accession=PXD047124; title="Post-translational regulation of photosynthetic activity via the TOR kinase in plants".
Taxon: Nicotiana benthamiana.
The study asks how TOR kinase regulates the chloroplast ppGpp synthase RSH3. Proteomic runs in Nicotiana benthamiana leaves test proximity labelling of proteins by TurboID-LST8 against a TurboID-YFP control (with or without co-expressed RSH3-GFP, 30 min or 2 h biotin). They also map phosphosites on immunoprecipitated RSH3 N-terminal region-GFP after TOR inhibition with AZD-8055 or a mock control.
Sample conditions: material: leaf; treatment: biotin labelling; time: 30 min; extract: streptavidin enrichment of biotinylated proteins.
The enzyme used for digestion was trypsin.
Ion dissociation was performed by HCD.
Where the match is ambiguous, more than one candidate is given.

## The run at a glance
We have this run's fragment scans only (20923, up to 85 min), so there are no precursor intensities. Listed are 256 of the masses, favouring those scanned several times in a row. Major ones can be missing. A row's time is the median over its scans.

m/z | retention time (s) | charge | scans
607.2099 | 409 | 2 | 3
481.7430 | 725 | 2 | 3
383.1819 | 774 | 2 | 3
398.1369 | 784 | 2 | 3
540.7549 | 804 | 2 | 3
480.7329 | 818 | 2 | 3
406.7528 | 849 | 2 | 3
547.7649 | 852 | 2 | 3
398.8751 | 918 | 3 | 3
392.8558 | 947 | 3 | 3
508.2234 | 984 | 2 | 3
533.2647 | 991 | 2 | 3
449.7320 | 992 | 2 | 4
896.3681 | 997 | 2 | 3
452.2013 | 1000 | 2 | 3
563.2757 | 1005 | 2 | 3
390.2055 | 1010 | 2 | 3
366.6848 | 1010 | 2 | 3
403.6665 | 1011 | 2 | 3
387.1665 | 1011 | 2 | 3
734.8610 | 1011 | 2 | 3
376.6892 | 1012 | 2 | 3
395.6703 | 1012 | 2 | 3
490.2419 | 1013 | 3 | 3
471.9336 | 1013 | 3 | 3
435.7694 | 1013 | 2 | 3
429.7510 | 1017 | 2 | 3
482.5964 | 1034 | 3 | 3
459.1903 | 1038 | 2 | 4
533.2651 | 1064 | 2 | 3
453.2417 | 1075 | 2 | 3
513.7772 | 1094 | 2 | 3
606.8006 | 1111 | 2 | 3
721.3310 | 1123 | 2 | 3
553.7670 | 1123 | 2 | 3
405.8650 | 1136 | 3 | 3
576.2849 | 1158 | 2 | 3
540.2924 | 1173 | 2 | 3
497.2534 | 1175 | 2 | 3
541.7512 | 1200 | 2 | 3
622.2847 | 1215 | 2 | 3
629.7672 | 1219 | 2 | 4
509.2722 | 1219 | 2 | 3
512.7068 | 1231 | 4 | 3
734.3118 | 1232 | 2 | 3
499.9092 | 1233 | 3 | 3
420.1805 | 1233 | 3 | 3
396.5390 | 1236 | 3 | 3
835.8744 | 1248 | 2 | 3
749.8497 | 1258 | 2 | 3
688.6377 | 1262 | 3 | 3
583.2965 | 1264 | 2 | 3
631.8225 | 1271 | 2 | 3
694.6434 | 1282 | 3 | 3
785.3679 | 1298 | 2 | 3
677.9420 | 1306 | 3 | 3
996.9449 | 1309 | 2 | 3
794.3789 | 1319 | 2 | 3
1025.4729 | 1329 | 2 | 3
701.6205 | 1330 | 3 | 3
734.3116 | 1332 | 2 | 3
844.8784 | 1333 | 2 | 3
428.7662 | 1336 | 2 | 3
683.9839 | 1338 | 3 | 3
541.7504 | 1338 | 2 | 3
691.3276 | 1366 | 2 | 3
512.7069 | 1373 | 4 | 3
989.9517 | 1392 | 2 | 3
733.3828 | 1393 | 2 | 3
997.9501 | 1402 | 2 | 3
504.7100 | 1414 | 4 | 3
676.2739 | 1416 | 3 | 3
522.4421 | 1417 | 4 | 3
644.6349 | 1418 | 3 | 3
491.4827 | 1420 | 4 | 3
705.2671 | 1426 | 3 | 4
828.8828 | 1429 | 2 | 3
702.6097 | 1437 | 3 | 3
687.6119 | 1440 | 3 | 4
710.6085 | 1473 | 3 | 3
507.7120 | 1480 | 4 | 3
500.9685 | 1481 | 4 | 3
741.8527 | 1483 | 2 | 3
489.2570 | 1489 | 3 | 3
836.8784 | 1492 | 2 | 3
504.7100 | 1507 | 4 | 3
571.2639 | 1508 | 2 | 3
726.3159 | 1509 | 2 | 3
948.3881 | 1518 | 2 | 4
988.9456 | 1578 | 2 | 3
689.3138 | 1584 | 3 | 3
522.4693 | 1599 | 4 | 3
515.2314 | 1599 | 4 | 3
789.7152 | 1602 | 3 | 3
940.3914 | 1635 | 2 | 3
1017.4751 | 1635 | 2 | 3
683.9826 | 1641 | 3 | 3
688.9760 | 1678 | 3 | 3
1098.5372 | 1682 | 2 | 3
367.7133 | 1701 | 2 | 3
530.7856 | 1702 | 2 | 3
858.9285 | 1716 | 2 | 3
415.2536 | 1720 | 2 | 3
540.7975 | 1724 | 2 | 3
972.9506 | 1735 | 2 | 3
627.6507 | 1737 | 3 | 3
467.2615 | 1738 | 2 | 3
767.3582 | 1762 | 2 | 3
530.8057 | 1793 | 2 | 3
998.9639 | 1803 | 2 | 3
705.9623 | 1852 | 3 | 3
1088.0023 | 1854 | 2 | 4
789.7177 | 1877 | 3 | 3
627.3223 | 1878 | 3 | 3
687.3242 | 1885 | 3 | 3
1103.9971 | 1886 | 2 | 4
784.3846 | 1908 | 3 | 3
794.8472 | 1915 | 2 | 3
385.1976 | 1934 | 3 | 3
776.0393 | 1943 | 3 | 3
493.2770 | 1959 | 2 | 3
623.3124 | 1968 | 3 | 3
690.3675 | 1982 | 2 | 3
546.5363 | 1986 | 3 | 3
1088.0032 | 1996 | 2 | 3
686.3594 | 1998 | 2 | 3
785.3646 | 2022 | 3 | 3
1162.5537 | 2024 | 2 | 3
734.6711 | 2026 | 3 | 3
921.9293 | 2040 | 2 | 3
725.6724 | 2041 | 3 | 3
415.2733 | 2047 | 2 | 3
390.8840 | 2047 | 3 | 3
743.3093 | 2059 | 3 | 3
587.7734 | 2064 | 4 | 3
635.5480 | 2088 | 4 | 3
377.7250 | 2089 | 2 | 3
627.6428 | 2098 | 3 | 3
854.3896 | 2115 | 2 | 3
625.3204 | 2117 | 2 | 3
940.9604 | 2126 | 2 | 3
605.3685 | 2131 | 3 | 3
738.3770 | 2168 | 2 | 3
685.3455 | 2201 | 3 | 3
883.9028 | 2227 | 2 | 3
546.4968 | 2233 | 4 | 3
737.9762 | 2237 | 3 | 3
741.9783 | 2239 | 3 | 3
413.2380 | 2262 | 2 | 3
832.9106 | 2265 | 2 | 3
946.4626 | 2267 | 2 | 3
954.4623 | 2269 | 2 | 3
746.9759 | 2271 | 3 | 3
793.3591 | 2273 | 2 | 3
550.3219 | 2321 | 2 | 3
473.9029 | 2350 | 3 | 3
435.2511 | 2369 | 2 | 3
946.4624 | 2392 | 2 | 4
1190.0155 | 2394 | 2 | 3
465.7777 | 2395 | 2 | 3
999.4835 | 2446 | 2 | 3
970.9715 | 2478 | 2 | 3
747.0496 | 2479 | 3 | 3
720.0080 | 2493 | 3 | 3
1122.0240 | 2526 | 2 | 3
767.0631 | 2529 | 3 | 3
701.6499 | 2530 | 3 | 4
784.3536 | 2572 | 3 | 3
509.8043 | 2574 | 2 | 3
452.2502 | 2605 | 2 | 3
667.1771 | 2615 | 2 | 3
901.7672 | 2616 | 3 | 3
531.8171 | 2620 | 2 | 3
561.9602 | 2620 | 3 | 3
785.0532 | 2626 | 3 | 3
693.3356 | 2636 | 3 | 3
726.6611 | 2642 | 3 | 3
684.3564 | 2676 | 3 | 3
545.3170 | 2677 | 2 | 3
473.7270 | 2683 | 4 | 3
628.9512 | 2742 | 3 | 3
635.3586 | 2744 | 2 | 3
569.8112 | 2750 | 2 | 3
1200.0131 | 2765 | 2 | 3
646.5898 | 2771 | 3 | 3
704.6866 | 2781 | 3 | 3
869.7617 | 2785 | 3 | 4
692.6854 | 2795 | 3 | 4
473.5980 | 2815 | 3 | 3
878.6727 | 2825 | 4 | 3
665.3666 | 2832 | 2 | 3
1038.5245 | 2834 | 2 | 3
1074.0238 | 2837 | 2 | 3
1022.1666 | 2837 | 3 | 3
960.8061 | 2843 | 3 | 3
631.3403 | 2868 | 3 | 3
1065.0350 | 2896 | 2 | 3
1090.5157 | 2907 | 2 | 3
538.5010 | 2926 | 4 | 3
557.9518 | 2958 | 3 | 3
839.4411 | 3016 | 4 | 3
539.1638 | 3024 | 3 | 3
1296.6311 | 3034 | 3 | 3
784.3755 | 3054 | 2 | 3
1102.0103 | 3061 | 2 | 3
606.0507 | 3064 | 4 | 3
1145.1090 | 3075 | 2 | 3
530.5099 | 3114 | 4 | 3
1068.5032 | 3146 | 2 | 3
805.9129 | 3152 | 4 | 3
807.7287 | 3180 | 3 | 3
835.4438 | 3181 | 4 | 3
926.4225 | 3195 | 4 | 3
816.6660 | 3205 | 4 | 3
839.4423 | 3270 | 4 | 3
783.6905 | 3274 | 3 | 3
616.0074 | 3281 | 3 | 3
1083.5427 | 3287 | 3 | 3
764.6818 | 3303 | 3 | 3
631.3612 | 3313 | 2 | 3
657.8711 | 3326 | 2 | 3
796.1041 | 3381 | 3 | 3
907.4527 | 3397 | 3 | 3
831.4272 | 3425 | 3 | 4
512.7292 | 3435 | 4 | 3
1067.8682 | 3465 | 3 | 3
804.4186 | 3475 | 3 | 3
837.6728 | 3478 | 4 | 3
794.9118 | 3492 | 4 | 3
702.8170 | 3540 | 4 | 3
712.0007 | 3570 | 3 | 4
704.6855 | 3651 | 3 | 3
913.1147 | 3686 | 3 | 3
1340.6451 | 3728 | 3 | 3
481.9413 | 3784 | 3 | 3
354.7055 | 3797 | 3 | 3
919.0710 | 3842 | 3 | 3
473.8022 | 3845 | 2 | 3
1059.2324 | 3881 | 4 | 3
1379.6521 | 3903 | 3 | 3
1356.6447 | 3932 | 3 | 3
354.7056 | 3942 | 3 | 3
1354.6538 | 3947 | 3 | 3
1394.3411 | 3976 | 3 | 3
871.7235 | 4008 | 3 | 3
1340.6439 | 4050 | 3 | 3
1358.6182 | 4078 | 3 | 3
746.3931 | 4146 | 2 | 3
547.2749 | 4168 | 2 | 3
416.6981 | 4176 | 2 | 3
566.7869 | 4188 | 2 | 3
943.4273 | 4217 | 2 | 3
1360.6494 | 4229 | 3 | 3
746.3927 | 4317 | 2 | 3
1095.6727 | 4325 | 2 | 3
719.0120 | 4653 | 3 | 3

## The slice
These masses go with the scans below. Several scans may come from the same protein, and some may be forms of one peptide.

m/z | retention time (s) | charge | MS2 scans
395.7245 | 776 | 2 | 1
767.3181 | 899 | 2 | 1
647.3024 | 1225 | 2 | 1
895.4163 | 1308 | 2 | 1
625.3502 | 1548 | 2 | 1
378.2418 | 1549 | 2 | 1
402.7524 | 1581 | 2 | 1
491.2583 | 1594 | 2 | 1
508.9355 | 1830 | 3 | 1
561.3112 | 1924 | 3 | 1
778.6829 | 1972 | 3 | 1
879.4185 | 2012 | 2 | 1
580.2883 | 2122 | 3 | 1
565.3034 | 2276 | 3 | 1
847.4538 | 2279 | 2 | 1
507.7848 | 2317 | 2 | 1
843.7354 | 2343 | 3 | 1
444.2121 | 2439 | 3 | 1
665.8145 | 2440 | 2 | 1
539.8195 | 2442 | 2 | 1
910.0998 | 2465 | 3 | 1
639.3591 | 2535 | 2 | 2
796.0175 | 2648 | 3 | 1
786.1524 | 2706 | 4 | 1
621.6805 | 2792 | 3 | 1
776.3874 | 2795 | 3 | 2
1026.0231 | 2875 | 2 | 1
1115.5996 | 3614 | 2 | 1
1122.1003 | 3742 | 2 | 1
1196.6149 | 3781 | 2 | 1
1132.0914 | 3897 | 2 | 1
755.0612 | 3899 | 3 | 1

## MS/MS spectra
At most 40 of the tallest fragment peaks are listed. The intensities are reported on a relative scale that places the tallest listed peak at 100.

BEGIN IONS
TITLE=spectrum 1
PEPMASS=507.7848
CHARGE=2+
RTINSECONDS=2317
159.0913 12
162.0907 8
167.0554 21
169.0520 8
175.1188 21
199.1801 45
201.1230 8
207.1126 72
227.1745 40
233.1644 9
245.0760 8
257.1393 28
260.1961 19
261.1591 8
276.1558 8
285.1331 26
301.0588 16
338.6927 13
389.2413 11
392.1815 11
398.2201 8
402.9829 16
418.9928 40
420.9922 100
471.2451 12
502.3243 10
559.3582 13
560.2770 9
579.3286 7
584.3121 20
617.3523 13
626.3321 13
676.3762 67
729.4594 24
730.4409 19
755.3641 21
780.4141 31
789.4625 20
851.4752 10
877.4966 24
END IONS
Assigned peaks: 260.1961 [y2] | 389.2413 [y3] | 617.3523 [y5] | 730.4409 [y6] | 877.4966 [y7] | 285.1331 [b2] | 398.2201 [b3] | 626.3321 [b5] | 755.3641 [b6] | 257.1393 [a2] | 471.2451 [LLDE internal]
Candidates, best first:
- HFLLDEIK 99%
From: Receptor-like protein kinase FERONIA (LOC104237967, A0A1U7XUC7, Nicotiana sylvestris)

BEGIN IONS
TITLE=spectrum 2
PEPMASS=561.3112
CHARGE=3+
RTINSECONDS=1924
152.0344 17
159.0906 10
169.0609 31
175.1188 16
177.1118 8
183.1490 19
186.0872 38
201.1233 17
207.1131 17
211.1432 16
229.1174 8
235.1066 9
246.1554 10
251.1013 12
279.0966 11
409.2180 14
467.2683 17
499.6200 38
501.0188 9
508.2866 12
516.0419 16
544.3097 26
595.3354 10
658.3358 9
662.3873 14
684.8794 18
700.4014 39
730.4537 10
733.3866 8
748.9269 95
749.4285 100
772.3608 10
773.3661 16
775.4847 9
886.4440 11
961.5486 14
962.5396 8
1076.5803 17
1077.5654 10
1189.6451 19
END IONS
Assigned peaks: 775.4847 [y6] | 961.5486 [y8] | 1076.5803 [y9] | 1189.6451 [y10] | 595.3354 [y10++] | 700.4014 [y12++] | 467.2683 [y12+++] | 748.9269 [y13++] | 499.6200 [y13+++] | 186.0872 [b2] | 169.0609 [b2-NH3] | 749.4285 [y13++ isotope]
Candidates, best first:
- GQPPIIDGELYRPVK 99%
From: Protein BOBBER 1 (LOC107775992, A0A1S3YGN1, Nicotiana tabacum)

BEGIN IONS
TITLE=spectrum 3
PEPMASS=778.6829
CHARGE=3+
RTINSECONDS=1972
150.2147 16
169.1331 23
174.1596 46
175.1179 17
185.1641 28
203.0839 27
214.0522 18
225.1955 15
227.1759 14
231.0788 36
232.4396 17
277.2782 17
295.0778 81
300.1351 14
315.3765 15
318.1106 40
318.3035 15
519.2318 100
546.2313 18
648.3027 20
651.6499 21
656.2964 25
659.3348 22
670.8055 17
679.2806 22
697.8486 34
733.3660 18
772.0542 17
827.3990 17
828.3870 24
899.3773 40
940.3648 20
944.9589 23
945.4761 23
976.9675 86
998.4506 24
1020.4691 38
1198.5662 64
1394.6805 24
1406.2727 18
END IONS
Assigned peaks: 175.1179 [y1] | 519.2318 [y4] | 656.2964 [y5] | 899.3773 [y7] | 998.4506 [y8] | 1198.5662 [y10] | 1394.6805 [y12] | 697.8486 [y12++] | 828.3870 [y14++] | 976.9675 [y17++] | 651.6499 [y17+++] | 1020.4691 [y18++] | 295.0778 [b2] | 679.2806 [b6] | 940.3648 [b8] | 203.0839 [y3-NH3++]
Candidates, best first:
- M[Dioxidation]MSPSLM[Oxidation]NPVSLVENHPSC[Carbamidomethyl]R 45%
- MM[Dioxidation]SPSLM[Oxidation]NPVSLVENHPSC[Carbamidomethyl]R 45%
From: a variant or close relative of Translocase of chloroplast 159, chloroplastic-like (LOC107803552, A0A1S4B1W5, Nicotiana tabacum)

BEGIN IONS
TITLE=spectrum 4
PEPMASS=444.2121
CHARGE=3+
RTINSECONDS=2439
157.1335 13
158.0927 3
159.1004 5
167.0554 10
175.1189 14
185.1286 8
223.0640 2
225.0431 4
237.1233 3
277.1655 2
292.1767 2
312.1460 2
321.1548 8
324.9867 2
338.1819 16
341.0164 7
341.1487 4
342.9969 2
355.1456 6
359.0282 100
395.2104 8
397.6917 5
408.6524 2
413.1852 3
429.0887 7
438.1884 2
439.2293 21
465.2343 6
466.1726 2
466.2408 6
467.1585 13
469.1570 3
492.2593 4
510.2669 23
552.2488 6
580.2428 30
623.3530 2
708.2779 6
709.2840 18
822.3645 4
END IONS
Assigned peaks: 175.1189 [y1] | 338.1819 [y2] | 439.2293 [y3] | 510.2669 [y4] | 623.3530 [y5] | 185.1286 [b2] | 708.2779 [b6] | 158.0927 [y1-NH3] | 321.1548 [y2-NH3] | 492.2593 [y4-H2O] | 157.1335 [a2]
Candidates, best first:
- LALDLEIATYR and an iron(III) ion in place of three protons (+52.911 Da), position not fixed by the fragments 75%
- LALDIEIATYR with an iron(III) ion in place of three protons (+52.911 Da); the site is not settled 15%
From: Keratin, type II cytoskeletal 1 (KRT1, P04264, Homo sapiens) (or a close relative), a common contaminant

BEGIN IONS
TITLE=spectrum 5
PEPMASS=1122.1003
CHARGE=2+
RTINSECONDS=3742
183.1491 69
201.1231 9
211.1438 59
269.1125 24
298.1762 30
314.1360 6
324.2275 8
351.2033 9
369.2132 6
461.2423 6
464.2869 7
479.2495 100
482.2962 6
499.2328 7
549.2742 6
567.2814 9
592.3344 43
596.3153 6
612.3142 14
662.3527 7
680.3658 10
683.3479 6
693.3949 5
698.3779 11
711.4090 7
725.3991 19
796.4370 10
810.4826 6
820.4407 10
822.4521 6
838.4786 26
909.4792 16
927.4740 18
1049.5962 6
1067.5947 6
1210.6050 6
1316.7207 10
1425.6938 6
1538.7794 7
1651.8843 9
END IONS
Assigned peaks: 269.1125 [y2] | 479.2495 [y4] | 592.3344 [y5] | 1316.7207 [y12] | 314.1360 [b3] | 698.3779 [b7] | 927.4740 [b10] | 1210.6050 [b12] | 1425.6938 [b15] | 1538.7794 [b16] | 1651.8843 [b17] | 461.2423 [y4-H2O] | 567.2814 [b6-H2O] | 680.3658 [b7-H2O] | 183.1491 [PL-CO internal] | 201.1231 [IS internal] | 211.1438 [PL internal] | 298.1762 [PIS internal] | 324.2275 [ILP internal] | 369.2132 [PLGT internal] | 482.2962 [PLGTI internal] | 612.3142 [PWGSAL internal]
Candidates, best first:
- SEPLGTISAAPWGSALILPISY 90%
From: Glycine cleavage system P protein (LOC107783010, A0A1S3Z4R3, Nicotiana tabacum)

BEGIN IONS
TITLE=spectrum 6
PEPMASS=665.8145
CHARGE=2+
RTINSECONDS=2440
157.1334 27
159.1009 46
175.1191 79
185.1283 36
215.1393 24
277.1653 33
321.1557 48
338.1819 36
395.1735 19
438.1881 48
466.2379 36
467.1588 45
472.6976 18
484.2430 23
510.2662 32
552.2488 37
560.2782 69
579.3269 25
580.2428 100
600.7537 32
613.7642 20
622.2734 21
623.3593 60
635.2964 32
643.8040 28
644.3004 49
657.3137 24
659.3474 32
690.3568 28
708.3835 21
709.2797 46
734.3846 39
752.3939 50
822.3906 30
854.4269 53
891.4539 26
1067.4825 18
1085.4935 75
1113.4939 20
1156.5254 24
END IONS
Assigned peaks: 175.1191 [y1] | 338.1819 [y2] | 510.2662 [y4] | 752.3939 [y6] | 185.1283 [b2] | 321.1557 [y2-NH3] | 734.3846 [y6-H2O] | 600.7537 [y10-NH3++] | 157.1334 [a2]
Candidates, best first:
- LALDLEIATYR + an iron(III) ion in place of three protons (+52.911 Da) (site open) 75%
- LALDIEIATYR with an iron(III) ion in place of three protons (+52.911 Da) (unlocalised) 15%
From: Keratin, type II cytoskeletal 1 (KRT1, P04264, Homo sapiens) (or a close relative), a common contaminant

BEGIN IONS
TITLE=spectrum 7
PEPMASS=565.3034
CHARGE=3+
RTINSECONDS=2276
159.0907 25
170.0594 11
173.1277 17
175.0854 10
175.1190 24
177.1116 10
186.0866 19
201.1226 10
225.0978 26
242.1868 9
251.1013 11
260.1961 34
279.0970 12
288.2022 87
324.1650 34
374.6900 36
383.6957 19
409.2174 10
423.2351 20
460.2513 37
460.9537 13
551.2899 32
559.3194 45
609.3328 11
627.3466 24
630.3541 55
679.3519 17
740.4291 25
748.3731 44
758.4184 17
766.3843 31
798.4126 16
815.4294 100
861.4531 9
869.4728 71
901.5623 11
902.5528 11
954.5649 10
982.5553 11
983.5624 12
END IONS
Assigned peaks: 175.1190 [y1] | 288.2022 [y2] | 460.2513 [y4] | 559.3194 [y5] | 630.3541 [y6] | 758.4184 [y7] | 815.4294 [y8] | 225.0978 [b2] | 324.1650 [b3] | 423.2351 [b4] | 551.2899 [b5] | 679.3519 [b6] | 766.3843 [b7] | 383.6957 [b7++] | 798.4126 [y8-NH3] | 748.3731 [b7-H2O] | 374.6900 [b7-H2O++] | 861.4531 [b8-H2O] | 173.1277 [SI-CO internal] | 186.0866 [GQ internal] | 201.1226 [SI internal]
Candidates, best first:
- SHVVQQSIGQAVGDLR 99%
From: Translocase of chloroplast 159, chloroplastic-like (LOC107803552, A0A1S4B1W5, Nicotiana tabacum)

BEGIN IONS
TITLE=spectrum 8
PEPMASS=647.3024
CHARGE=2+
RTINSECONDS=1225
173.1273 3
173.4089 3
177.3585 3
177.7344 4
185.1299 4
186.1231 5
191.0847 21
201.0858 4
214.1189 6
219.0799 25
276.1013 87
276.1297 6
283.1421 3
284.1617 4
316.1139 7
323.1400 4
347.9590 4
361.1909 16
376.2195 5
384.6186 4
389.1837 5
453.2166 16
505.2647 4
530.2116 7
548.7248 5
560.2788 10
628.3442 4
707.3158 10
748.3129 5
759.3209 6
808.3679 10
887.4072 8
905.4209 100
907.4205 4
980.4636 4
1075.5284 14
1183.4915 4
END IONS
Assigned peaks: 376.2195 [y3] | 505.2647 [y4] | 707.3158 [y6] | 808.3679 [y7] | 905.4209 [y8] | 453.2166 [y8++] | 1075.5284 [y10] | 219.0799 [b2] | 276.1013 [b3] | 389.1837 [b4] | 887.4072 [y8-H2O] | 191.0847 [a2] | 361.1909 [a4] | 530.2116 [PTSDE internal]
Candidates, best first:
- SMGLPTSDETQK 99%
From: Protein BOBBER 1 (LOC107775992, A0A1S3YGN1, Nicotiana tabacum)

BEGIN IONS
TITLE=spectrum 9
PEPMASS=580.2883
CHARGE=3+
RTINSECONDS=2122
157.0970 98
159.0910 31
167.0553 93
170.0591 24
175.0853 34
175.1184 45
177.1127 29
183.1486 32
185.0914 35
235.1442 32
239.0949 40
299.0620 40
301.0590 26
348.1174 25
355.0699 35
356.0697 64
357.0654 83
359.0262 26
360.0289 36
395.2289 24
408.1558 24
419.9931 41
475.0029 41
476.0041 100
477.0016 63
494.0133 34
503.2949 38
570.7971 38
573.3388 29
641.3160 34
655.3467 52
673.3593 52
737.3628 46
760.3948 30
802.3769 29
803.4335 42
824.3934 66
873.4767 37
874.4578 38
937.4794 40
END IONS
Assigned peaks: 175.1184 [y1] | 503.2949 [y4] | 737.3628 [y6] | 824.3934 [y7] | 937.4794 [y8] | 185.0914 [b2] | 395.2289 [b4] | 655.3467 [b6] | 802.3769 [b7] | 673.3593 [y6-CH4SO] | 760.3948 [y7-CH4SO] | 873.4767 [y8-CH4SO] | 157.0970 [a2] | 408.1558 [PYM[Oxidation] internal]
Candidates, best first:
- SPPLPYM[Oxidation]LSSM[Oxidation]LQSR 99%
From: Translocase of chloroplast 159, chloroplastic-like (LOC107803552, A0A1S4B1W5, Nicotiana tabacum)

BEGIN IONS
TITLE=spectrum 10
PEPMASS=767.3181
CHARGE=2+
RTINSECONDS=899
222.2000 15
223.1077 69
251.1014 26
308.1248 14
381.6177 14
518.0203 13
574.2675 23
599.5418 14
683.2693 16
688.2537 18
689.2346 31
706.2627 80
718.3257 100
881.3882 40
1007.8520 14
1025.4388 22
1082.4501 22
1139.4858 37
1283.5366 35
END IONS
Assigned peaks: 574.2675 [y8] | 718.3257 [y10] | 881.3882 [y11] | 1025.4388 [y13] | 1082.4501 [y14] | 1139.4858 [y15] | 1283.5366 [y17] | 251.1014 [b2] | 308.1248 [b3] | 223.1077 [a2]
Candidates, best first:
- SYGSGGGSYGSGGGGGGGR 90%
From: Keratin, type II cytoskeletal 1 (KRT1, P04264, Homo sapiens) (or a close relative), a common contaminant

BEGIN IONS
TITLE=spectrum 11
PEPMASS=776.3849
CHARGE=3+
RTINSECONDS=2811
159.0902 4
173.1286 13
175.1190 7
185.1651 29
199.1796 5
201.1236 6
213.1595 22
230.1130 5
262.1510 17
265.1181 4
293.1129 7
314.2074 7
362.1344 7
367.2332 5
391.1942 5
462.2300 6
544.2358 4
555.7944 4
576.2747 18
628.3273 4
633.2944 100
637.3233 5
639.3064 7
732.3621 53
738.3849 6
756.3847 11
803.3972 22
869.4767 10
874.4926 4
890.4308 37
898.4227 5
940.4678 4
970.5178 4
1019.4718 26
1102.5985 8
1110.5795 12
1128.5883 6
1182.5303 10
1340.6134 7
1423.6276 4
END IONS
Assigned peaks: 175.1190 [y1] | 732.3621 [y6] | 803.3972 [y7] | 890.4308 [y8]
Candidates, best first:
- AVGQFTVTANM[Oxidation]RGSSAEEVAER via the M+1 peak 40%
- SLSLSLDSLLDYSDKDIAESR 25%
- something unlisted 35%
From: ATP phosphoribosyltransferase (LOC104248750, A0A1U7YJQ9, Nicotiana sylvestris), if the peptide is right

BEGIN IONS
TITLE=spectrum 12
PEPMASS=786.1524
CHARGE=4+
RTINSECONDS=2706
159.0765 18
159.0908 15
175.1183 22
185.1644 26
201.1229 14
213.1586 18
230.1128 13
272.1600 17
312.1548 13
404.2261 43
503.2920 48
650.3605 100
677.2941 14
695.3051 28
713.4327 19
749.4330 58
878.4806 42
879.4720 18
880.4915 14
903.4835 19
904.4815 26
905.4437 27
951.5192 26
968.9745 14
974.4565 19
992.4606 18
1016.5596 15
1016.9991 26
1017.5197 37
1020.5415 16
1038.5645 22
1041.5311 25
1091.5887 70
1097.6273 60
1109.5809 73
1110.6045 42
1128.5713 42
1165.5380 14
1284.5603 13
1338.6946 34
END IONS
Assigned peaks: 175.1183 [y1] | 404.2261 [y3] | 503.2920 [y4] | 650.3605 [y5] | 749.4330 [y6] | 878.4806 [y7] | 1041.5311 [y8] | 1128.5713 [y9] | 1338.6946 [y11] | 1016.9991 [y19++] | 159.0765 [b2] | 272.1600 [b3] | 880.4915 [b9] | 951.5192 [b10] | 1038.5645 [b11] | 1109.5809 [b12] | 1020.5415 [b11-H2O] | 1091.5887 [b12-H2O] | 185.1644 [IV-CO internal] | 201.1229 [VT internal] | 213.1586 [IV internal] | 230.1128 [TQ internal]
Candidates, best first:
- SAIVTLTHGASAPPDGPSGSPLSYEVFVTQR 99%
From: Translocase of chloroplast 159, chloroplastic-like (LOC107803552, A0A1S4B1W5, Nicotiana tabacum)

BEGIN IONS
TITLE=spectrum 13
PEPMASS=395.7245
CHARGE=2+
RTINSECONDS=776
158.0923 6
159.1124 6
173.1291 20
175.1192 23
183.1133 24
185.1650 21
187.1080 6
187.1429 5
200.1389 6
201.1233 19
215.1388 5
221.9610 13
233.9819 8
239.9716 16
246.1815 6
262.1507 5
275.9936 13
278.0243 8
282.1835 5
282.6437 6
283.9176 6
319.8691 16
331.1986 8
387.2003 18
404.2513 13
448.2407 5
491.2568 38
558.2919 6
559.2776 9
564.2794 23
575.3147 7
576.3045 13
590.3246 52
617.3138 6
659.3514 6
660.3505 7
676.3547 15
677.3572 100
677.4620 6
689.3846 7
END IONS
Assigned peaks: 175.1192 [y1] | 262.1507 [y2] | 491.2568 [y4] | 590.3246 [y5] | 677.3572 [y6] | 201.1233 [b2] | 158.0923 [y1-NH3] | 659.3514 [y6-H2O] | 183.1133 [b2-H2O] | 282.1835 [b3-H2O] | 173.1291 [a2] | 159.1124 [SV-CO internal] | 187.1080 [SV internal]
Candidates, best first:
- ISVTQSR 99%
From: Peroxisomal membrane protein PEX14 (LOC107766911, A0A1S3XMX0, Nicotiana tabacum)

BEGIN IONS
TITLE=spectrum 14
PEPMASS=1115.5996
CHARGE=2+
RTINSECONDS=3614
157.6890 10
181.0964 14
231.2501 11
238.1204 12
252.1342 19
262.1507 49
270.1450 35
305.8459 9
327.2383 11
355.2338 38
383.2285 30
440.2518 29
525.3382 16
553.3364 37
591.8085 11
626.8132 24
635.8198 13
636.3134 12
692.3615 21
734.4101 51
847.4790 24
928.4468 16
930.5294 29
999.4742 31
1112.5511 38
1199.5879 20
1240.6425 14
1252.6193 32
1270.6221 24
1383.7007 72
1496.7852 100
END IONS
Assigned peaks: 734.4101 [y7] | 847.4790 [y8] | 928.4468 [b9] | 999.4742 [b10] | 1112.5511 [b11] | 1199.5879 [b12] | 1270.6221 [b13] | 635.8198 [b13++] | 1383.7007 [b14] | 692.3615 [b14++] | 1496.7852 [b15] | 1252.6193 [b13-H2O] | 626.8132 [b13-H2O++] | 252.1342 [PTA-H2O internal] | 270.1450 [PTA internal] | 355.2338 [AIGI internal] | 383.2285 [IPTA internal] | 440.2518 [PTAIG internal] | 553.3364 [PTAIGI internal]
Candidates, best first:
- TSSSDHLSLALSAIIPTAIGIY 90%
From: Translocase of chloroplast 159, chloroplastic-like (LOC107803552, A0A1S4B1W5, Nicotiana tabacum)

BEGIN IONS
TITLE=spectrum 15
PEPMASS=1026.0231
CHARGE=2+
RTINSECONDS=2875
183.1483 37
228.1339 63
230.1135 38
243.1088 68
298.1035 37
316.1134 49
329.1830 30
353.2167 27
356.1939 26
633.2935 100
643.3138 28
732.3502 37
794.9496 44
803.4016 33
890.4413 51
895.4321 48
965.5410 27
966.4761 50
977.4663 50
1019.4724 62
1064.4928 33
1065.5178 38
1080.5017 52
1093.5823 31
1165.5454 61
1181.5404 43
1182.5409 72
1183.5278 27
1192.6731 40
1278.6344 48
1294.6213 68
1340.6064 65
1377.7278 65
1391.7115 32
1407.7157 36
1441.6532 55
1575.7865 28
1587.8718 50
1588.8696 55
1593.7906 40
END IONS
Assigned peaks: 965.5410 [y9] | 1093.5823 [y10] | 1192.6731 [y11] | 1377.7278 [y13] | 1587.8718 [y15] | 316.1134 [b3] | 298.1035 [b3-H2O] | 1588.8696 [y15 isotope]
Candidates, best first:
- EADFPIGQVQSTLSMSVIK via the M+1 peak 80%
- EADFPIGQ[Deamidated]VQSTLSMSVIK 5%
- something unlisted 15%
From: Translocase of chloroplast 159, chloroplastic-like (LOC107803552, A0A1S4B1W5, Nicotiana tabacum)

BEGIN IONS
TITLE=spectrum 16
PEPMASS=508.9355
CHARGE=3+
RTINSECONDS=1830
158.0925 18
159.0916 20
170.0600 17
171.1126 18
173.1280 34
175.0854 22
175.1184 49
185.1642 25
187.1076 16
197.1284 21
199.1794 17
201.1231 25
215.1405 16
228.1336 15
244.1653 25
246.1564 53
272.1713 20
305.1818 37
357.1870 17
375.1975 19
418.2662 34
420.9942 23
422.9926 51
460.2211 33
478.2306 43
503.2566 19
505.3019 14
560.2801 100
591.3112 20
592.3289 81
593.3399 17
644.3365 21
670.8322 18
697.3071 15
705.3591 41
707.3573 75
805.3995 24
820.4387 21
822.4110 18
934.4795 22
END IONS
Assigned peaks: 305.1818 [y3] | 418.2662 [y4] | 505.3019 [y5] | 592.3289 [y6] | 707.3573 [y7] | 820.4387 [y8] | 934.4795 [y9] | 478.2306 [b4] | 591.3112 [b5] | 705.3591 [b6] | 201.1231 [y2-NH3] | 460.2211 [b4-H2O] | 503.2566 [prec-NH3+++]
Candidates, best first:
- KDFSINLDSSISAK 99%
From: Translocase of chloroplast 159, chloroplastic-like (LOC107803552, A0A1S4B1W5, Nicotiana tabacum)

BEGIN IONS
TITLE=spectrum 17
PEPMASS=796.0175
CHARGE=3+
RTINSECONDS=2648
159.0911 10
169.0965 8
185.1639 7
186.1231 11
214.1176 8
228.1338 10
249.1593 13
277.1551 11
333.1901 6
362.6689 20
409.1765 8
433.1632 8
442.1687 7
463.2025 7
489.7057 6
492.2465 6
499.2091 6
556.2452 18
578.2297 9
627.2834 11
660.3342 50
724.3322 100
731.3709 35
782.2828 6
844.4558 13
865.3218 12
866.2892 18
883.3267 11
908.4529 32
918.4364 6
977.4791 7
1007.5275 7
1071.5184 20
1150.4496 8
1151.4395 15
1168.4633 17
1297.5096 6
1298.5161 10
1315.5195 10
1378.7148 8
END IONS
Assigned peaks: 627.2834 [y5] | 724.3322 [y6] | 362.6689 [y6++] | 908.4529 [y8] | 1071.5184 [y9] | 782.2828 [b6] | 883.3267 [b7] | 1168.4633 [b10] | 1315.5195 [b11] | 865.3218 [b7-H2O] | 866.2892 [b7-NH3] | 1150.4496 [b10-H2O] | 1151.4395 [b10-NH3] | 1297.5096 [b11-H2O] | 1298.5161 [b11-NH3] | 169.0965 [AP internal] | 249.1593 [YI-CO internal] | 277.1551 [YI internal] | 463.2025 [PSFM internal] | 578.2297 [PSFMD internal]
Candidates, best first:
- QYNM[Oxidation]DNTLDGFYIAPSFMDK 90%
From: Ribulose bisphosphate carboxylase/oxygenase activase 2, chloroplastic (RCA, Q40565, Nicotiana tabacum)

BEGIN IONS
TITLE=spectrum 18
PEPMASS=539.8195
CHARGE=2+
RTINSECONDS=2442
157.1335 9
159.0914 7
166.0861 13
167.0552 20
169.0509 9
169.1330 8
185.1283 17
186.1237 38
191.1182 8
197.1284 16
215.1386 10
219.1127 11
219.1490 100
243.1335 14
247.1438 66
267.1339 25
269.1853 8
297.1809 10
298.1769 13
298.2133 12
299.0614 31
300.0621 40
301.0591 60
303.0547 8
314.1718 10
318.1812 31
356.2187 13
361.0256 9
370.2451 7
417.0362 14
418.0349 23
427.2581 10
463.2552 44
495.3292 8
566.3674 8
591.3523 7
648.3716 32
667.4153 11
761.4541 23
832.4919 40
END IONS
Assigned peaks: 166.0861 [y1] | 267.1339 [y2] | 463.2552 [y4] | 591.3523 [y5] | 648.3716 [y6] | 761.4541 [y7] | 832.4919 [y8] | 247.1438 [b2] | 318.1812 [b3] | 219.1490 [a2] | 157.1335 [AL-CO internal] | 169.1330 [PV-CO internal] | 185.1283 [AL internal] | 186.1237 [GK internal] | 191.1182 [FA-CO internal] | 197.1284 [PV internal] | 219.1127 [FA internal] | 298.1769 [PVT internal] | 370.2451 [ALGK internal]
Candidates, best first:
- VFALGKPVTF 99%
From: Glycine cleavage system P protein (LOC107783010, A0A1S3Z4R3, Nicotiana tabacum)

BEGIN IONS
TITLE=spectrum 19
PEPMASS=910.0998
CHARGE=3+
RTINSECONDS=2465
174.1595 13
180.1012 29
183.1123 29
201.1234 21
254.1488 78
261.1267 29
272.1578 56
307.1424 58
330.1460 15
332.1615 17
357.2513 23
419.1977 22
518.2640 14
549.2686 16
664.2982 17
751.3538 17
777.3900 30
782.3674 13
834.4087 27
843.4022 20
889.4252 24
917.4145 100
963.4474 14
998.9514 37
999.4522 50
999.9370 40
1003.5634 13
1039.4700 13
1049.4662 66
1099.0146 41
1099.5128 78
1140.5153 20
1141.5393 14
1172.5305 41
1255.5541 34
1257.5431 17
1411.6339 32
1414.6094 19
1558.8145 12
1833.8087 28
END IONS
Assigned peaks: 307.1424 [y2] | 549.2686 [y4] | 664.2982 [y5] | 777.3900 [y6] | 834.4087 [y7] | 963.4474 [y8] | 1255.5541 [y10] | 1411.6339 [y12] | 1833.8087 [y16] | 917.4145 [y16++] | 998.9514 [y17++] | 1049.4662 [y18++] | 1099.0146 [y19++] | 183.1123 [VT-H2O internal] | 201.1234 [VT internal] | 419.1977 [AALM[Dioxidation] internal] | 999.4522 [y17++ isotope] | 1099.5128 [y19++ isotope]
Candidates, best first:
- LAALM[Dioxidation]VTYPSTHGVYEEGIDEIC[Carbamidomethyl]K 85%
- something unlisted 15%
From: Glycine cleavage system P protein (LOC107783010, A0A1S3Z4R3, Nicotiana tabacum)

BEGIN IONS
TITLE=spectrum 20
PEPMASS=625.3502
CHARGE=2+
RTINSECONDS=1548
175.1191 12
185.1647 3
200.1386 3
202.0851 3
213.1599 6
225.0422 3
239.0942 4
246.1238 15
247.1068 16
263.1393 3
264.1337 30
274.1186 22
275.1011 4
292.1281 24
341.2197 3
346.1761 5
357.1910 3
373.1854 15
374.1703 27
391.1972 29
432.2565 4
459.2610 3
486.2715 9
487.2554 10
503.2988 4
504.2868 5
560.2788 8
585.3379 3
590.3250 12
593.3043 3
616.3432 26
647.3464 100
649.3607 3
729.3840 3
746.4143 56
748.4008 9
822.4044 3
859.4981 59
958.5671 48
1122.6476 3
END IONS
Assigned peaks: 175.1191 [y1] | 432.2565 [y4] | 590.3250 [y6] | 647.3464 [y7] | 746.4143 [y8] | 859.4981 [y9] | 958.5671 [y10] | 292.1281 [b2] | 391.1972 [b3] | 274.1186 [b2-H2O] | 275.1011 [b2-NH3] | 373.1854 [b3-H2O] | 374.1703 [b3-NH3] | 486.2715 [b4-H2O] | 487.2554 [b4-NH3] | 585.3379 [b5-H2O] | 264.1337 [a2] | 616.3432 [prec-H2O++] | 185.1647 [VL-CO internal] | 213.1599 [VL internal] | 263.1393 [YV internal]
Candidates, best first:
- QYVLVGSAGTVR 99%
From: Translocase of chloroplast 159, chloroplastic-like (LOC107803552, A0A1S4B1W5, Nicotiana tabacum)

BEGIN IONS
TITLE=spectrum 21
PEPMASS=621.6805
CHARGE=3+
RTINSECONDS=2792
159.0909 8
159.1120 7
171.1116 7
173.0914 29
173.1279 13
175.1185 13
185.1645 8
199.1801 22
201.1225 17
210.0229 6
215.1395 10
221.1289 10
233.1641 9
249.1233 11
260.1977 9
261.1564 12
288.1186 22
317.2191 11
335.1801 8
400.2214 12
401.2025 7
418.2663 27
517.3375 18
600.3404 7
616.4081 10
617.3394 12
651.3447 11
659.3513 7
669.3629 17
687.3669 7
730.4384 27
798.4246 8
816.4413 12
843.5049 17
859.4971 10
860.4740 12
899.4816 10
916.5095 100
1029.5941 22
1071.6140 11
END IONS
Assigned peaks: 260.1977 [y2] | 317.2191 [y3] | 159.1120 [y3++] | 418.2663 [y4] | 517.3375 [y5] | 616.4081 [y6] | 730.4384 [y7] | 859.4971 [y8] | 916.5095 [y9] | 1029.5941 [y10] | 173.0914 [b2] | 400.2214 [b5] | 687.3669 [b8] | 201.1225 [y4-NH3++] | 899.4816 [y9-NH3] | 669.3629 [b8-H2O] | 816.4413 [b9-H2O] | 171.1116 [GI internal] | 221.1289 [TF-CO internal] | 249.1233 [TF internal]
Candidates, best first:
- TAGGISVTFLGENVVTGLK 99%
From: Translocase of chloroplast 159, chloroplastic-like (LOC107803552, A0A1S4B1W5, Nicotiana tabacum)
Probably co-isolated: TADILLGWINK/2 at m/z 622.36, with 261.1564 [y2] | 288.1186 [b3] | 401.2025 [b4] | 617.3394 [y5] | 843.5049 [y7] | 1071.6140 [y9]

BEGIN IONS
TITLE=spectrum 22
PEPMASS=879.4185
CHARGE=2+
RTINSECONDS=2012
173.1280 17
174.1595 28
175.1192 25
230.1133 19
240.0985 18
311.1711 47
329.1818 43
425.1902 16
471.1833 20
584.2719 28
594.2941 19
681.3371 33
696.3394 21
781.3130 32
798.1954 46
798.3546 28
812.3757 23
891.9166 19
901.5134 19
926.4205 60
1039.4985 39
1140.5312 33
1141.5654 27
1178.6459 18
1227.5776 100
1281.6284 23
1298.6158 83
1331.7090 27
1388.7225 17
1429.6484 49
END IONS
Assigned peaks: 175.1192 [y1] | 594.2941 [y5] | 681.3371 [y6] | 812.3757 [y7] | 926.4205 [y8] | 1039.4985 [y9] | 1140.5312 [y10] | 1227.5776 [y11] | 1298.6158 [y12] | 1429.6484 [y13] | 329.1818 [b3] | 311.1711 [b3-H2O] | 173.1280 [a2] | 230.1133 [TQ internal]
Candidates, best first:
- VTQMASTLNMSSFANR 99%
From: Syntaxin-51-like (LOC104234766, A0A1U7XJR0, Nicotiana sylvestris)

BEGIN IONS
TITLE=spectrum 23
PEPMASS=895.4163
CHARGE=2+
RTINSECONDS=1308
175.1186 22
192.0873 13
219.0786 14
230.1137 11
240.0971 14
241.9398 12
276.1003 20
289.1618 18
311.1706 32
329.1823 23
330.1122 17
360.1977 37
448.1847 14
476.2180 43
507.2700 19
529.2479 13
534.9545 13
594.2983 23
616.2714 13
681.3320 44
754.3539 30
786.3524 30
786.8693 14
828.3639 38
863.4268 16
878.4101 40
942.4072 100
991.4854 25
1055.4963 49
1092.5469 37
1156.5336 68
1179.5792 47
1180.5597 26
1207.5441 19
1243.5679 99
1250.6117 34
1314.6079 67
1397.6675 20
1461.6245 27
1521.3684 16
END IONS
Relative to scan 22, the neutral mass is about 32.00 Da heavier. The peaks in common include that scan's b3, y1, y5 and y6. Shifted by that mass: that scan's y13 to 1461.6245.
Assigned peaks: 175.1186 [y1] | 289.1618 [y2] | 360.1977 [y3] | 507.2700 [y4] | 594.2983 [y5] | 681.3320 [y6] | 828.3639 [y7] | 942.4072 [y8] | 1055.4963 [y9] | 1156.5336 [y10] | 1243.5679 [y11] | 1314.6079 [y12] | 1461.6245 [y13] | 329.1823 [b3] | 476.2180 [b4] | 878.4101 [y8-CH4SO] | 1092.5469 [y10-CH4SO] | 1179.5792 [y11-CH4SO] | 1250.6117 [y12-CH4SO] | 786.3524 [y14-H2O++] | 311.1706 [b3-H2O] | 529.2479 [b5-H2O] | 616.2714 [b6-H2O] | 219.0786 [M[Oxidation]A internal] | 230.1137 [TQ internal] | 276.1003 [QM[Oxidation] internal] | 448.1847 [TQM[Oxidation]A internal]
Candidates, best first:
- VTQM[Oxidation]ASTLNM[Oxidation]SSFANR 99%
From: Syntaxin-51-like (LOC104234766, A0A1U7XJR0, Nicotiana sylvestris)

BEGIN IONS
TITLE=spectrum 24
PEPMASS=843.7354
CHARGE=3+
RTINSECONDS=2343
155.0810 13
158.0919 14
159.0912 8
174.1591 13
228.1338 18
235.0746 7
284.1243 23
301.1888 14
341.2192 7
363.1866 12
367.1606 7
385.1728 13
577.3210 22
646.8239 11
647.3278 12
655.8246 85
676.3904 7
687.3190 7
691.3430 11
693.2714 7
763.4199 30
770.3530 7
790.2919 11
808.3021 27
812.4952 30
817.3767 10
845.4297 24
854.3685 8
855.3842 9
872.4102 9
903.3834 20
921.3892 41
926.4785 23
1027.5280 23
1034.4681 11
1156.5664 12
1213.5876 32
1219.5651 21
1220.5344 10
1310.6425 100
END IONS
Assigned peaks: 363.1866 [y3] | 577.3210 [y5] | 676.3904 [y6] | 763.4199 [y7] | 926.4785 [y8] | 1027.5280 [y9] | 1156.5664 [y10] | 1213.5876 [y11] | 1310.6425 [y12] | 655.8246 [y12++] | 691.3430 [y13++] | 693.2714 [b6] | 808.3021 [b7] | 921.3892 [b8] | 1034.4681 [b9] | 1219.5651 [b11] | 646.8239 [y12-H2O++] | 790.2919 [b7-H2O] | 903.3834 [b8-H2O] | 155.0810 [PG internal] | 228.1338 [LN internal] | 235.0746 [SM[Oxidation] internal] | 284.1243 [PGE internal] | 341.2192 [LLN internal] | 385.1728 [PGET internal] | 647.3278 [y12-H2O++ isotope]
Candidates, best first:
- ISM[Oxidation]SEEDLLNAPGETYSVTLSEK 99%
From: a variant or close relative of Plastocyanin B'/B'' (P35477, Nicotiana tabacum)

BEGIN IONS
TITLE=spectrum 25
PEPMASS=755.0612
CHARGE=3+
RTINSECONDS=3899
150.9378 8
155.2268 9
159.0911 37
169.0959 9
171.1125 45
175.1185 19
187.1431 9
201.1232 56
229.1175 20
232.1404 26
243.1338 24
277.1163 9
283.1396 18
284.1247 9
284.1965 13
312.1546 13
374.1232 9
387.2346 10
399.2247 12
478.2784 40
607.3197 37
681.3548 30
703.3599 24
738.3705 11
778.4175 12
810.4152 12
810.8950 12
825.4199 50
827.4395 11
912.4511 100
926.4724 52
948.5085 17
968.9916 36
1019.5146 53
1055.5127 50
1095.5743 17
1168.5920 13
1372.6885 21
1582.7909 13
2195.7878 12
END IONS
Assigned peaks: 175.1185 [y1] | 232.1404 [y2] | 478.2784 [y4] | 607.3197 [y5] | 825.4199 [y7] | 926.4724 [y8] | 1055.5127 [y9] | 1168.5920 [y10] | 1372.6885 [y12] | 171.1125 [b2] | 284.1965 [b3] | 399.2247 [b4] | 681.3548 [b7] | 948.5085 [b10] | 1095.5743 [b11] | 169.0959 [PA internal] | 201.1232 [LD-CO internal] | 229.1175 [LD internal] | 243.1338 [LE internal] | 277.1163 [FE internal] | 283.1396 [PAN internal] | 284.1247 [DPA internal]
Candidates, best first:
- AVLDPANPLGFLETAFEFVGR 99%
From: Protein BOBBER 1 (LOC107775992, A0A1S3YGN1, Nicotiana tabacum)

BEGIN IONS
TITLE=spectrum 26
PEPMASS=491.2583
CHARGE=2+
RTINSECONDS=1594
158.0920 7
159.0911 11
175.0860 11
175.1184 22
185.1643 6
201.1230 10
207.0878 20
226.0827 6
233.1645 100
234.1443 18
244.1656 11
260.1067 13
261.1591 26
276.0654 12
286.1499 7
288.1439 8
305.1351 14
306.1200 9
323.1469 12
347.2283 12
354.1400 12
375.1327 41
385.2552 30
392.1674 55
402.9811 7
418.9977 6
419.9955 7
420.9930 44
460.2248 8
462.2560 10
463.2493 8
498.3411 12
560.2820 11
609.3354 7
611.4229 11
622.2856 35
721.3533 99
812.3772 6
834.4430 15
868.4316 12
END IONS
Assigned peaks: 234.1443 [y2] | 347.2283 [y3] | 462.2560 [y4] | 622.2856 [y5] | 721.3533 [y6] | 834.4430 [y7] | 261.1591 [b2] | 233.1645 [a2] | 201.1230 [IS internal] | 260.1067 [VC[Carbamidomethyl] internal] | 276.0654 [C[Carbamidomethyl]D internal] | 375.1327 [VC[Carbamidomethyl]D internal]
Candidates, best first:
- FIVC[Carbamidomethyl]DISK 99%
From: Protein BOBBER 1 (LOC107775992, A0A1S3YGN1, Nicotiana tabacum)

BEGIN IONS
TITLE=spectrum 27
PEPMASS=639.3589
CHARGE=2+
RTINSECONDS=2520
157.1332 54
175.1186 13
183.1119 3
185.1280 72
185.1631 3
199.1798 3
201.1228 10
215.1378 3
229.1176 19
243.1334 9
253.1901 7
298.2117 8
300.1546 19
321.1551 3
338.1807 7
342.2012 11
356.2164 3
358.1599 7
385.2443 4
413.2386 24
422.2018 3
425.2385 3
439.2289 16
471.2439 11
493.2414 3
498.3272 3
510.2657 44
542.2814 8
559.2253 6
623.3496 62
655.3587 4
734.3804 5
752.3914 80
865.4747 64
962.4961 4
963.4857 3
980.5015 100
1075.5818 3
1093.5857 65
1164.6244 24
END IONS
Assigned peaks: 175.1186 [y1] | 338.1807 [y2] | 439.2289 [y3] | 510.2657 [y4] | 623.3496 [y5] | 752.3914 [y6] | 865.4747 [y7] | 980.5015 [y8] | 1093.5857 [y9] | 1164.6244 [y10] | 185.1280 [b2] | 298.2117 [b3] | 413.2386 [b4] | 655.3587 [b6] | 321.1551 [y2-NH3] | 422.2018 [y3-NH3] | 493.2414 [y4-NH3] | 734.3804 [y6-H2O] | 962.4961 [y8-H2O] | 1075.5818 [y9-H2O] | 157.1332 [a2] | 385.2443 [a4] | 201.1228 [LD-CO internal] | 215.1378 [LE-CO internal] | 229.1176 [LD internal] | 243.1334 [LE internal] | 300.1546 [ALD internal] | 342.2012 [LDL internal] | 356.2164 [LEI internal] | 358.1599 [DLE internal] | 471.2439 [LDLE internal]
Candidates, best first:
- LALDLEIATYR 50%
- LALDIEIATYR 50%
From: Keratin, type II cytoskeletal 1 (KRT1, P04264, Homo sapiens) (or a close relative), a common contaminant

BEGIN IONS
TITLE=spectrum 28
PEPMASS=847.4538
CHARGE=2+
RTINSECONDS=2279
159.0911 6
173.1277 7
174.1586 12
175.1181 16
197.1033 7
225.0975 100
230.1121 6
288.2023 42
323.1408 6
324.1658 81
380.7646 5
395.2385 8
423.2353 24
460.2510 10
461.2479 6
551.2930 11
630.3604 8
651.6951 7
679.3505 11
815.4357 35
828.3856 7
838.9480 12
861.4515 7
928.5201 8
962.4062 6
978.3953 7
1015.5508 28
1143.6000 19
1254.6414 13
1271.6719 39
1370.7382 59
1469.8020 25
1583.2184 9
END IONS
Same neutral mass as scan 7, at another charge and at about the same time. Recurring here: scan 7's b4, b5, b6, y1, y2, y4, y6 and y8.
Assigned peaks: 175.1181 [y1] | 288.2023 [y2] | 460.2510 [y4] | 630.3604 [y6] | 815.4357 [y8] | 928.5201 [y9] | 1015.5508 [y10] | 1143.6000 [y11] | 1271.6719 [y12] | 1370.7382 [y13] | 1469.8020 [y14] | 225.0975 [b2] | 324.1658 [b3] | 423.2353 [b4] | 551.2930 [b5] | 679.3505 [b6] | 1254.6414 [y12-NH3] | 861.4515 [b8-H2O] | 197.1033 [a2] | 395.2385 [a4]
Candidates, best first:
- SHVVQQSIGQAVGDLR 99%
From: Translocase of chloroplast 159, chloroplastic-like (LOC107803552, A0A1S4B1W5, Nicotiana tabacum)

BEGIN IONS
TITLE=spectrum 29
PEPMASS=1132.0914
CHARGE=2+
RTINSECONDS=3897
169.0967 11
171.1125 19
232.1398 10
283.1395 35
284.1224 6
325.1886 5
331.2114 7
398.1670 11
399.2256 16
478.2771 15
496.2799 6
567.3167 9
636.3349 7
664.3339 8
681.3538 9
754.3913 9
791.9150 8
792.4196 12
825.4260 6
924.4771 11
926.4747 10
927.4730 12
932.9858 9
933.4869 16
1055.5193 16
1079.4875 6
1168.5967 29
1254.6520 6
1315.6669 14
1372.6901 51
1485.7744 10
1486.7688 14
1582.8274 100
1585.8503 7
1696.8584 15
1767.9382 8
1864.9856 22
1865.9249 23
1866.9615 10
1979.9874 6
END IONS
The same neutral mass as scan 25, in a different charge state and at about the same time. Recurring here: scan 25's b7, y2, y4, y7, y8, y9, y10 and y12.
Assigned peaks: 232.1398 [y2] | 331.2114 [y3] | 478.2771 [y4] | 754.3913 [y6] | 825.4260 [y7] | 926.4747 [y8] | 1055.5193 [y9] | 1168.5967 [y10] | 1315.6669 [y11] | 1372.6901 [y12] | 1485.7744 [y13] | 1582.8274 [y14] | 791.9150 [y14++] | 1696.8584 [y15] | 1767.9382 [y16] | 1864.9856 [y17] | 932.9858 [y17++] | 1979.9874 [y18] | 171.1125 [b2] | 399.2256 [b4] | 496.2799 [b5] | 567.3167 [b6] | 681.3538 [b7] | 924.4771 [y17-NH3++] | 664.3339 [b7-NH3] | 169.0967 [PA internal] | 283.1395 [PAN internal] | 284.1224 [DPA internal] | 325.1886 [NPL internal] | 398.1670 [DPAN internal] | 792.4196 [y14++ isotope] | 927.4730 [y8 isotope] | 933.4869 [y17++ isotope] | 1486.7688 [y13 isotope]
Candidates, best first:
- AVLDPANPLGFLETAFEFVGR 99%
From: Protein BOBBER 1 (LOC107775992, A0A1S3YGN1, Nicotiana tabacum)

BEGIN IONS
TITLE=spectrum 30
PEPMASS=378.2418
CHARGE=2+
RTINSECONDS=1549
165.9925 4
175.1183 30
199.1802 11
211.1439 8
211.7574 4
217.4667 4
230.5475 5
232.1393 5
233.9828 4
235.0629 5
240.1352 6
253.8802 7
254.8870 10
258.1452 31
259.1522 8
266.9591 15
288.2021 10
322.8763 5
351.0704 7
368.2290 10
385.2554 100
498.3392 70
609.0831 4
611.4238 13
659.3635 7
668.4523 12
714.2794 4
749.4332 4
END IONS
Assigned peaks: 175.1183 [y1] | 288.2021 [y2] | 385.2554 [y3] | 498.3392 [y4] | 611.4238 [y5] | 668.4523 [y6] | 258.1452 [b3] | 368.2290 [y3-NH3] | 240.1352 [b3-H2O] | 211.1439 [IP internal]
Candidates, best first:
- SGIIPLR 98%
From: Large ribosomal subunit protein uL3c (RPL3, O80360, Nicotiana tabacum)

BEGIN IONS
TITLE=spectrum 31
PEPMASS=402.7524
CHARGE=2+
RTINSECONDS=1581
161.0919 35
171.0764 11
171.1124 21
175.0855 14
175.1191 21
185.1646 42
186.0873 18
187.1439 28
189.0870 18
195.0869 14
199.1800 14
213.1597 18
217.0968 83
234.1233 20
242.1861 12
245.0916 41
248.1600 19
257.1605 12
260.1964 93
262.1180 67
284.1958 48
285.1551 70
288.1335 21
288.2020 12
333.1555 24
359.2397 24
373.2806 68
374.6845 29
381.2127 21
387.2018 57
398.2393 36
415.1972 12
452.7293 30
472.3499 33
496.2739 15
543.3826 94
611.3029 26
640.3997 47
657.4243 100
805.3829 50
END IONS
Assigned peaks: 260.1964 [y2] | 373.2806 [y3] | 472.3499 [y4] | 543.3826 [y5] | 657.4243 [y6] | 262.1180 [b2] | 333.1555 [b3] | 242.1861 [y2-H2O] | 640.3997 [y6-NH3] | 245.0916 [b2-NH3] | 415.1972 [b4-NH3] | 234.1233 [a2] | 171.1124 [AV internal] | 185.1646 [VI-CO internal] | 186.0873 [NA internal] | 213.1597 [VI internal] | 284.1958 [AVI internal] | 285.1551 [NAV internal] | 398.2393 [NAVI internal]
Candidates, best first:
- FNAVILK 99%
From: Uncharacterized protein LOC107759207 (LOC107759207, A0AC58RLY2, Nicotiana tabacum)

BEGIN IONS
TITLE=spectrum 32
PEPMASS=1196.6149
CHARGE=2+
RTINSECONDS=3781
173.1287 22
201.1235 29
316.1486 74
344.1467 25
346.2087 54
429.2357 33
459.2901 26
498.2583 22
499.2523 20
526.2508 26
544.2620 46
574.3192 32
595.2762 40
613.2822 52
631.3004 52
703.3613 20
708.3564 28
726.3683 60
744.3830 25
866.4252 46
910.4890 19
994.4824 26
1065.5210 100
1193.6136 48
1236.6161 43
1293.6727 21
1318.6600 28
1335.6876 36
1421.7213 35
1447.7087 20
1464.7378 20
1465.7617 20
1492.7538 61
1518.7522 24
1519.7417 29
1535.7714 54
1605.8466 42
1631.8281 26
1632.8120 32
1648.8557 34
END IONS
Assigned peaks: 346.2087 [y3] | 459.2901 [y4] | 574.3192 [y5] | 703.3613 [y6] | 866.4252 [y7] | 994.4824 [y8] | 1065.5210 [y9] | 1236.6161 [y10] | 1335.6876 [y11] | 1464.7378 [y12] | 1535.7714 [y13] | 1648.8557 [y14] | 201.1235 [b2] | 316.1486 [b3] | 429.2357 [b4] | 544.2620 [b5] | 631.3004 [b6] | 744.3830 [b7] | 1318.6600 [y11-NH3] | 1447.7087 [y12-NH3] | 1518.7522 [y13-NH3] | 1631.8281 [y14-NH3] | 526.2508 [b5-H2O] | 613.2822 [b6-H2O] | 726.3683 [b7-H2O] | 910.4890 [b9-H2O] | 173.1287 [a2] | 344.1467 [DLD internal]
Candidates, best first:
- SLDLDSIIAEVK[Carbamyl]AQYEDIAQK 90%
From: Keratin, type II cytoskeletal 1 (KRT1, P04264, Homo sapiens) (or a close relative), a common contaminant

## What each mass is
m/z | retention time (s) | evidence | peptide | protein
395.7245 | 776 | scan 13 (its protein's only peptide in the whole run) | ISVTQSR | Peroxisomal membrane protein PEX14 (A0A1S3XMX0) (rests on one peptide)
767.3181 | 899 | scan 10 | SYGSGGGSYGSGGGGGGGR | KRT1 of Homo sapiens (or a close relative), a contaminant
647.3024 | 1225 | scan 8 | SMGLPTSDETQK | Protein BOBBER 1 (A0A1S3YGN1)
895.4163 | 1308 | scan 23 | VTQM[Oxidation]ASTLNM[Oxidation]SSFANR | Syntaxin-51-like (A0A1U7XJR0)
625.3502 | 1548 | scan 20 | QYVLVGSAGTVR | Translocase of chloroplast 159, chloroplastic-like (A0A1S4B1W5)
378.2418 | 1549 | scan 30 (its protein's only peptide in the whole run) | SGIIPLR | RPL3 (rests on one peptide)
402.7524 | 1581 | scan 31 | FNAVILK | Uncharacterized protein LOC107759207 (A0AC58RLY2)
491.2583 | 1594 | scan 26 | FIVC[Carbamidomethyl]DISK | Protein BOBBER 1 (A0A1S3YGN1)
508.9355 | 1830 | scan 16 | KDFSINLDSSISAK | Translocase of chloroplast 159, chloroplastic-like (A0A1S4B1W5)
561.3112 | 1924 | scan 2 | GQPPIIDGELYRPVK | Protein BOBBER 1 (A0A1S3YGN1)
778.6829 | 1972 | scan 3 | M[Dioxidation]MSPSLM[Oxidation]NPVSLVENHPSC[Carbamidomethyl]R (site uncertain) | a variant or close relative of Translocase of chloroplast 159, chloroplastic-like (A0A1S4B1W5)
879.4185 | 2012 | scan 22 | VTQMASTLNMSSFANR | Syntaxin-51-like (A0A1U7XJR0)
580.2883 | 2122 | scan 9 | SPPLPYM[Oxidation]LSSM[Oxidation]LQSR | Translocase of chloroplast 159, chloroplastic-like (A0A1S4B1W5)
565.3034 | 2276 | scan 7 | SHVVQQSIGQAVGDLR | Translocase of chloroplast 159, chloroplastic-like (A0A1S4B1W5)
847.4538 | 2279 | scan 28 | SHVVQQSIGQAVGDLR | Translocase of chloroplast 159, chloroplastic-like (A0A1S4B1W5)
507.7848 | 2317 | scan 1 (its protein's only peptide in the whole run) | HFLLDEIK | Receptor-like protein kinase FERONIA (A0A1U7XUC7) (rests on one peptide)
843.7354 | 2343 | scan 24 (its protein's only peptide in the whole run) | ISM[Oxidation]SEEDLLNAPGETYSVTLSEK | a variant or close relative of Plastocyanin B'/B'' (P35477) (rests on one peptide)
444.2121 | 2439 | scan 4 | LALDLEIATYR and an iron(III) ion in place of three protons (+52.911 Da), position not fixed by the fragments (I or L uncertain) | KRT1 of Homo sapiens (or a close relative), a contaminant
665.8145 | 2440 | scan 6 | LALDLEIATYR, carrying an iron(III) ion in place of three protons (+52.911 Da) at an undetermined site (I or L uncertain) | KRT1 of Homo sapiens (or a close relative), a contaminant
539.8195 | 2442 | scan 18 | VFALGKPVTF | Glycine cleavage system P protein (A0A1S3Z4R3)
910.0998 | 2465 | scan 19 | LAALM[Dioxidation]VTYPSTHGVYEEGIDEIC[Carbamidomethyl]K | Glycine cleavage system P protein (A0A1S3Z4R3)
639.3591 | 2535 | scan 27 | LALDLEIATYR (I or L uncertain) | KRT1 of Homo sapiens (or a close relative), a contaminant
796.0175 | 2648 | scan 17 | QYNM[Oxidation]DNTLDGFYIAPSFMDK | RCA
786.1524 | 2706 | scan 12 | SAIVTLTHGASAPPDGPSGSPLSYEVFVTQR | Translocase of chloroplast 159, chloroplastic-like (A0A1S4B1W5)
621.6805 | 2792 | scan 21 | TAGGISVTFLGENVVTGLK | Translocase of chloroplast 159, chloroplastic-like (A0A1S4B1W5)
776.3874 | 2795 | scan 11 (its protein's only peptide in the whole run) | AVGQFTVTANM[Oxidation]RGSSAEEVAER via the M+1 peak (only a guess) | ATP phosphoribosyltransferase (A0A1U7YJQ9), if the peptide is right (rests on one peptide)
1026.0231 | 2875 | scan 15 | EADFPIGQVQSTLSMSVIK via the M+1 peak (uncertain) | Translocase of chloroplast 159, chloroplastic-like (A0A1S4B1W5)
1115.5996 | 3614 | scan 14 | TSSSDHLSLALSAIIPTAIGIY | Translocase of chloroplast 159, chloroplastic-like (A0A1S4B1W5)
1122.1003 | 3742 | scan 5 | SEPLGTISAAPWGSALILPISY | Glycine cleavage system P protein (A0A1S3Z4R3)
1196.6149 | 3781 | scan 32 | SLDLDSIIAEVK[Carbamyl]AQYEDIAQK | KRT1 of Homo sapiens (or a close relative), a contaminant
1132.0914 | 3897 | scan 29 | AVLDPANPLGFLETAFEFVGR | Protein BOBBER 1 (A0A1S3YGN1)
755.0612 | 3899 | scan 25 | AVLDPANPLGFLETAFEFVGR | Protein BOBBER 1 (A0A1S3YGN1)

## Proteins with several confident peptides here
- Scans 2, 8, 25, 26 and 29: 4 peptides of Protein BOBBER 1 (LOC107775992, A0A1S3YGN1, Nicotiana tabacum). These scans cover residues 27-47, 165-172, 181-195 and 266-277 of its 299 residues.
- Scans 3, 7, 9, 12, 14, 15, 16, 20, 21 and 28: 9 peptides of Translocase of chloroplast 159, chloroplastic-like (LOC107803552, A0A1S4B1W5, Nicotiana tabacum) or of its close relatives.
- Scans 4, 6, 10, 27 and 32: 3 peptides of Keratin, type II cytoskeletal 1 (KRT1, P04264, Homo sapiens), a common contaminant. These scans cover residues 344-364, 473-483 and 531-549 of its 644 residues.
- Scans 5, 18 and 19: 3 peptides of Glycine cleavage system P protein (LOC107783010, A0A1S3Z4R3, Nicotiana tabacum). These scans cover residues 514-523, 719-742 and 824-845 of its 1046 residues.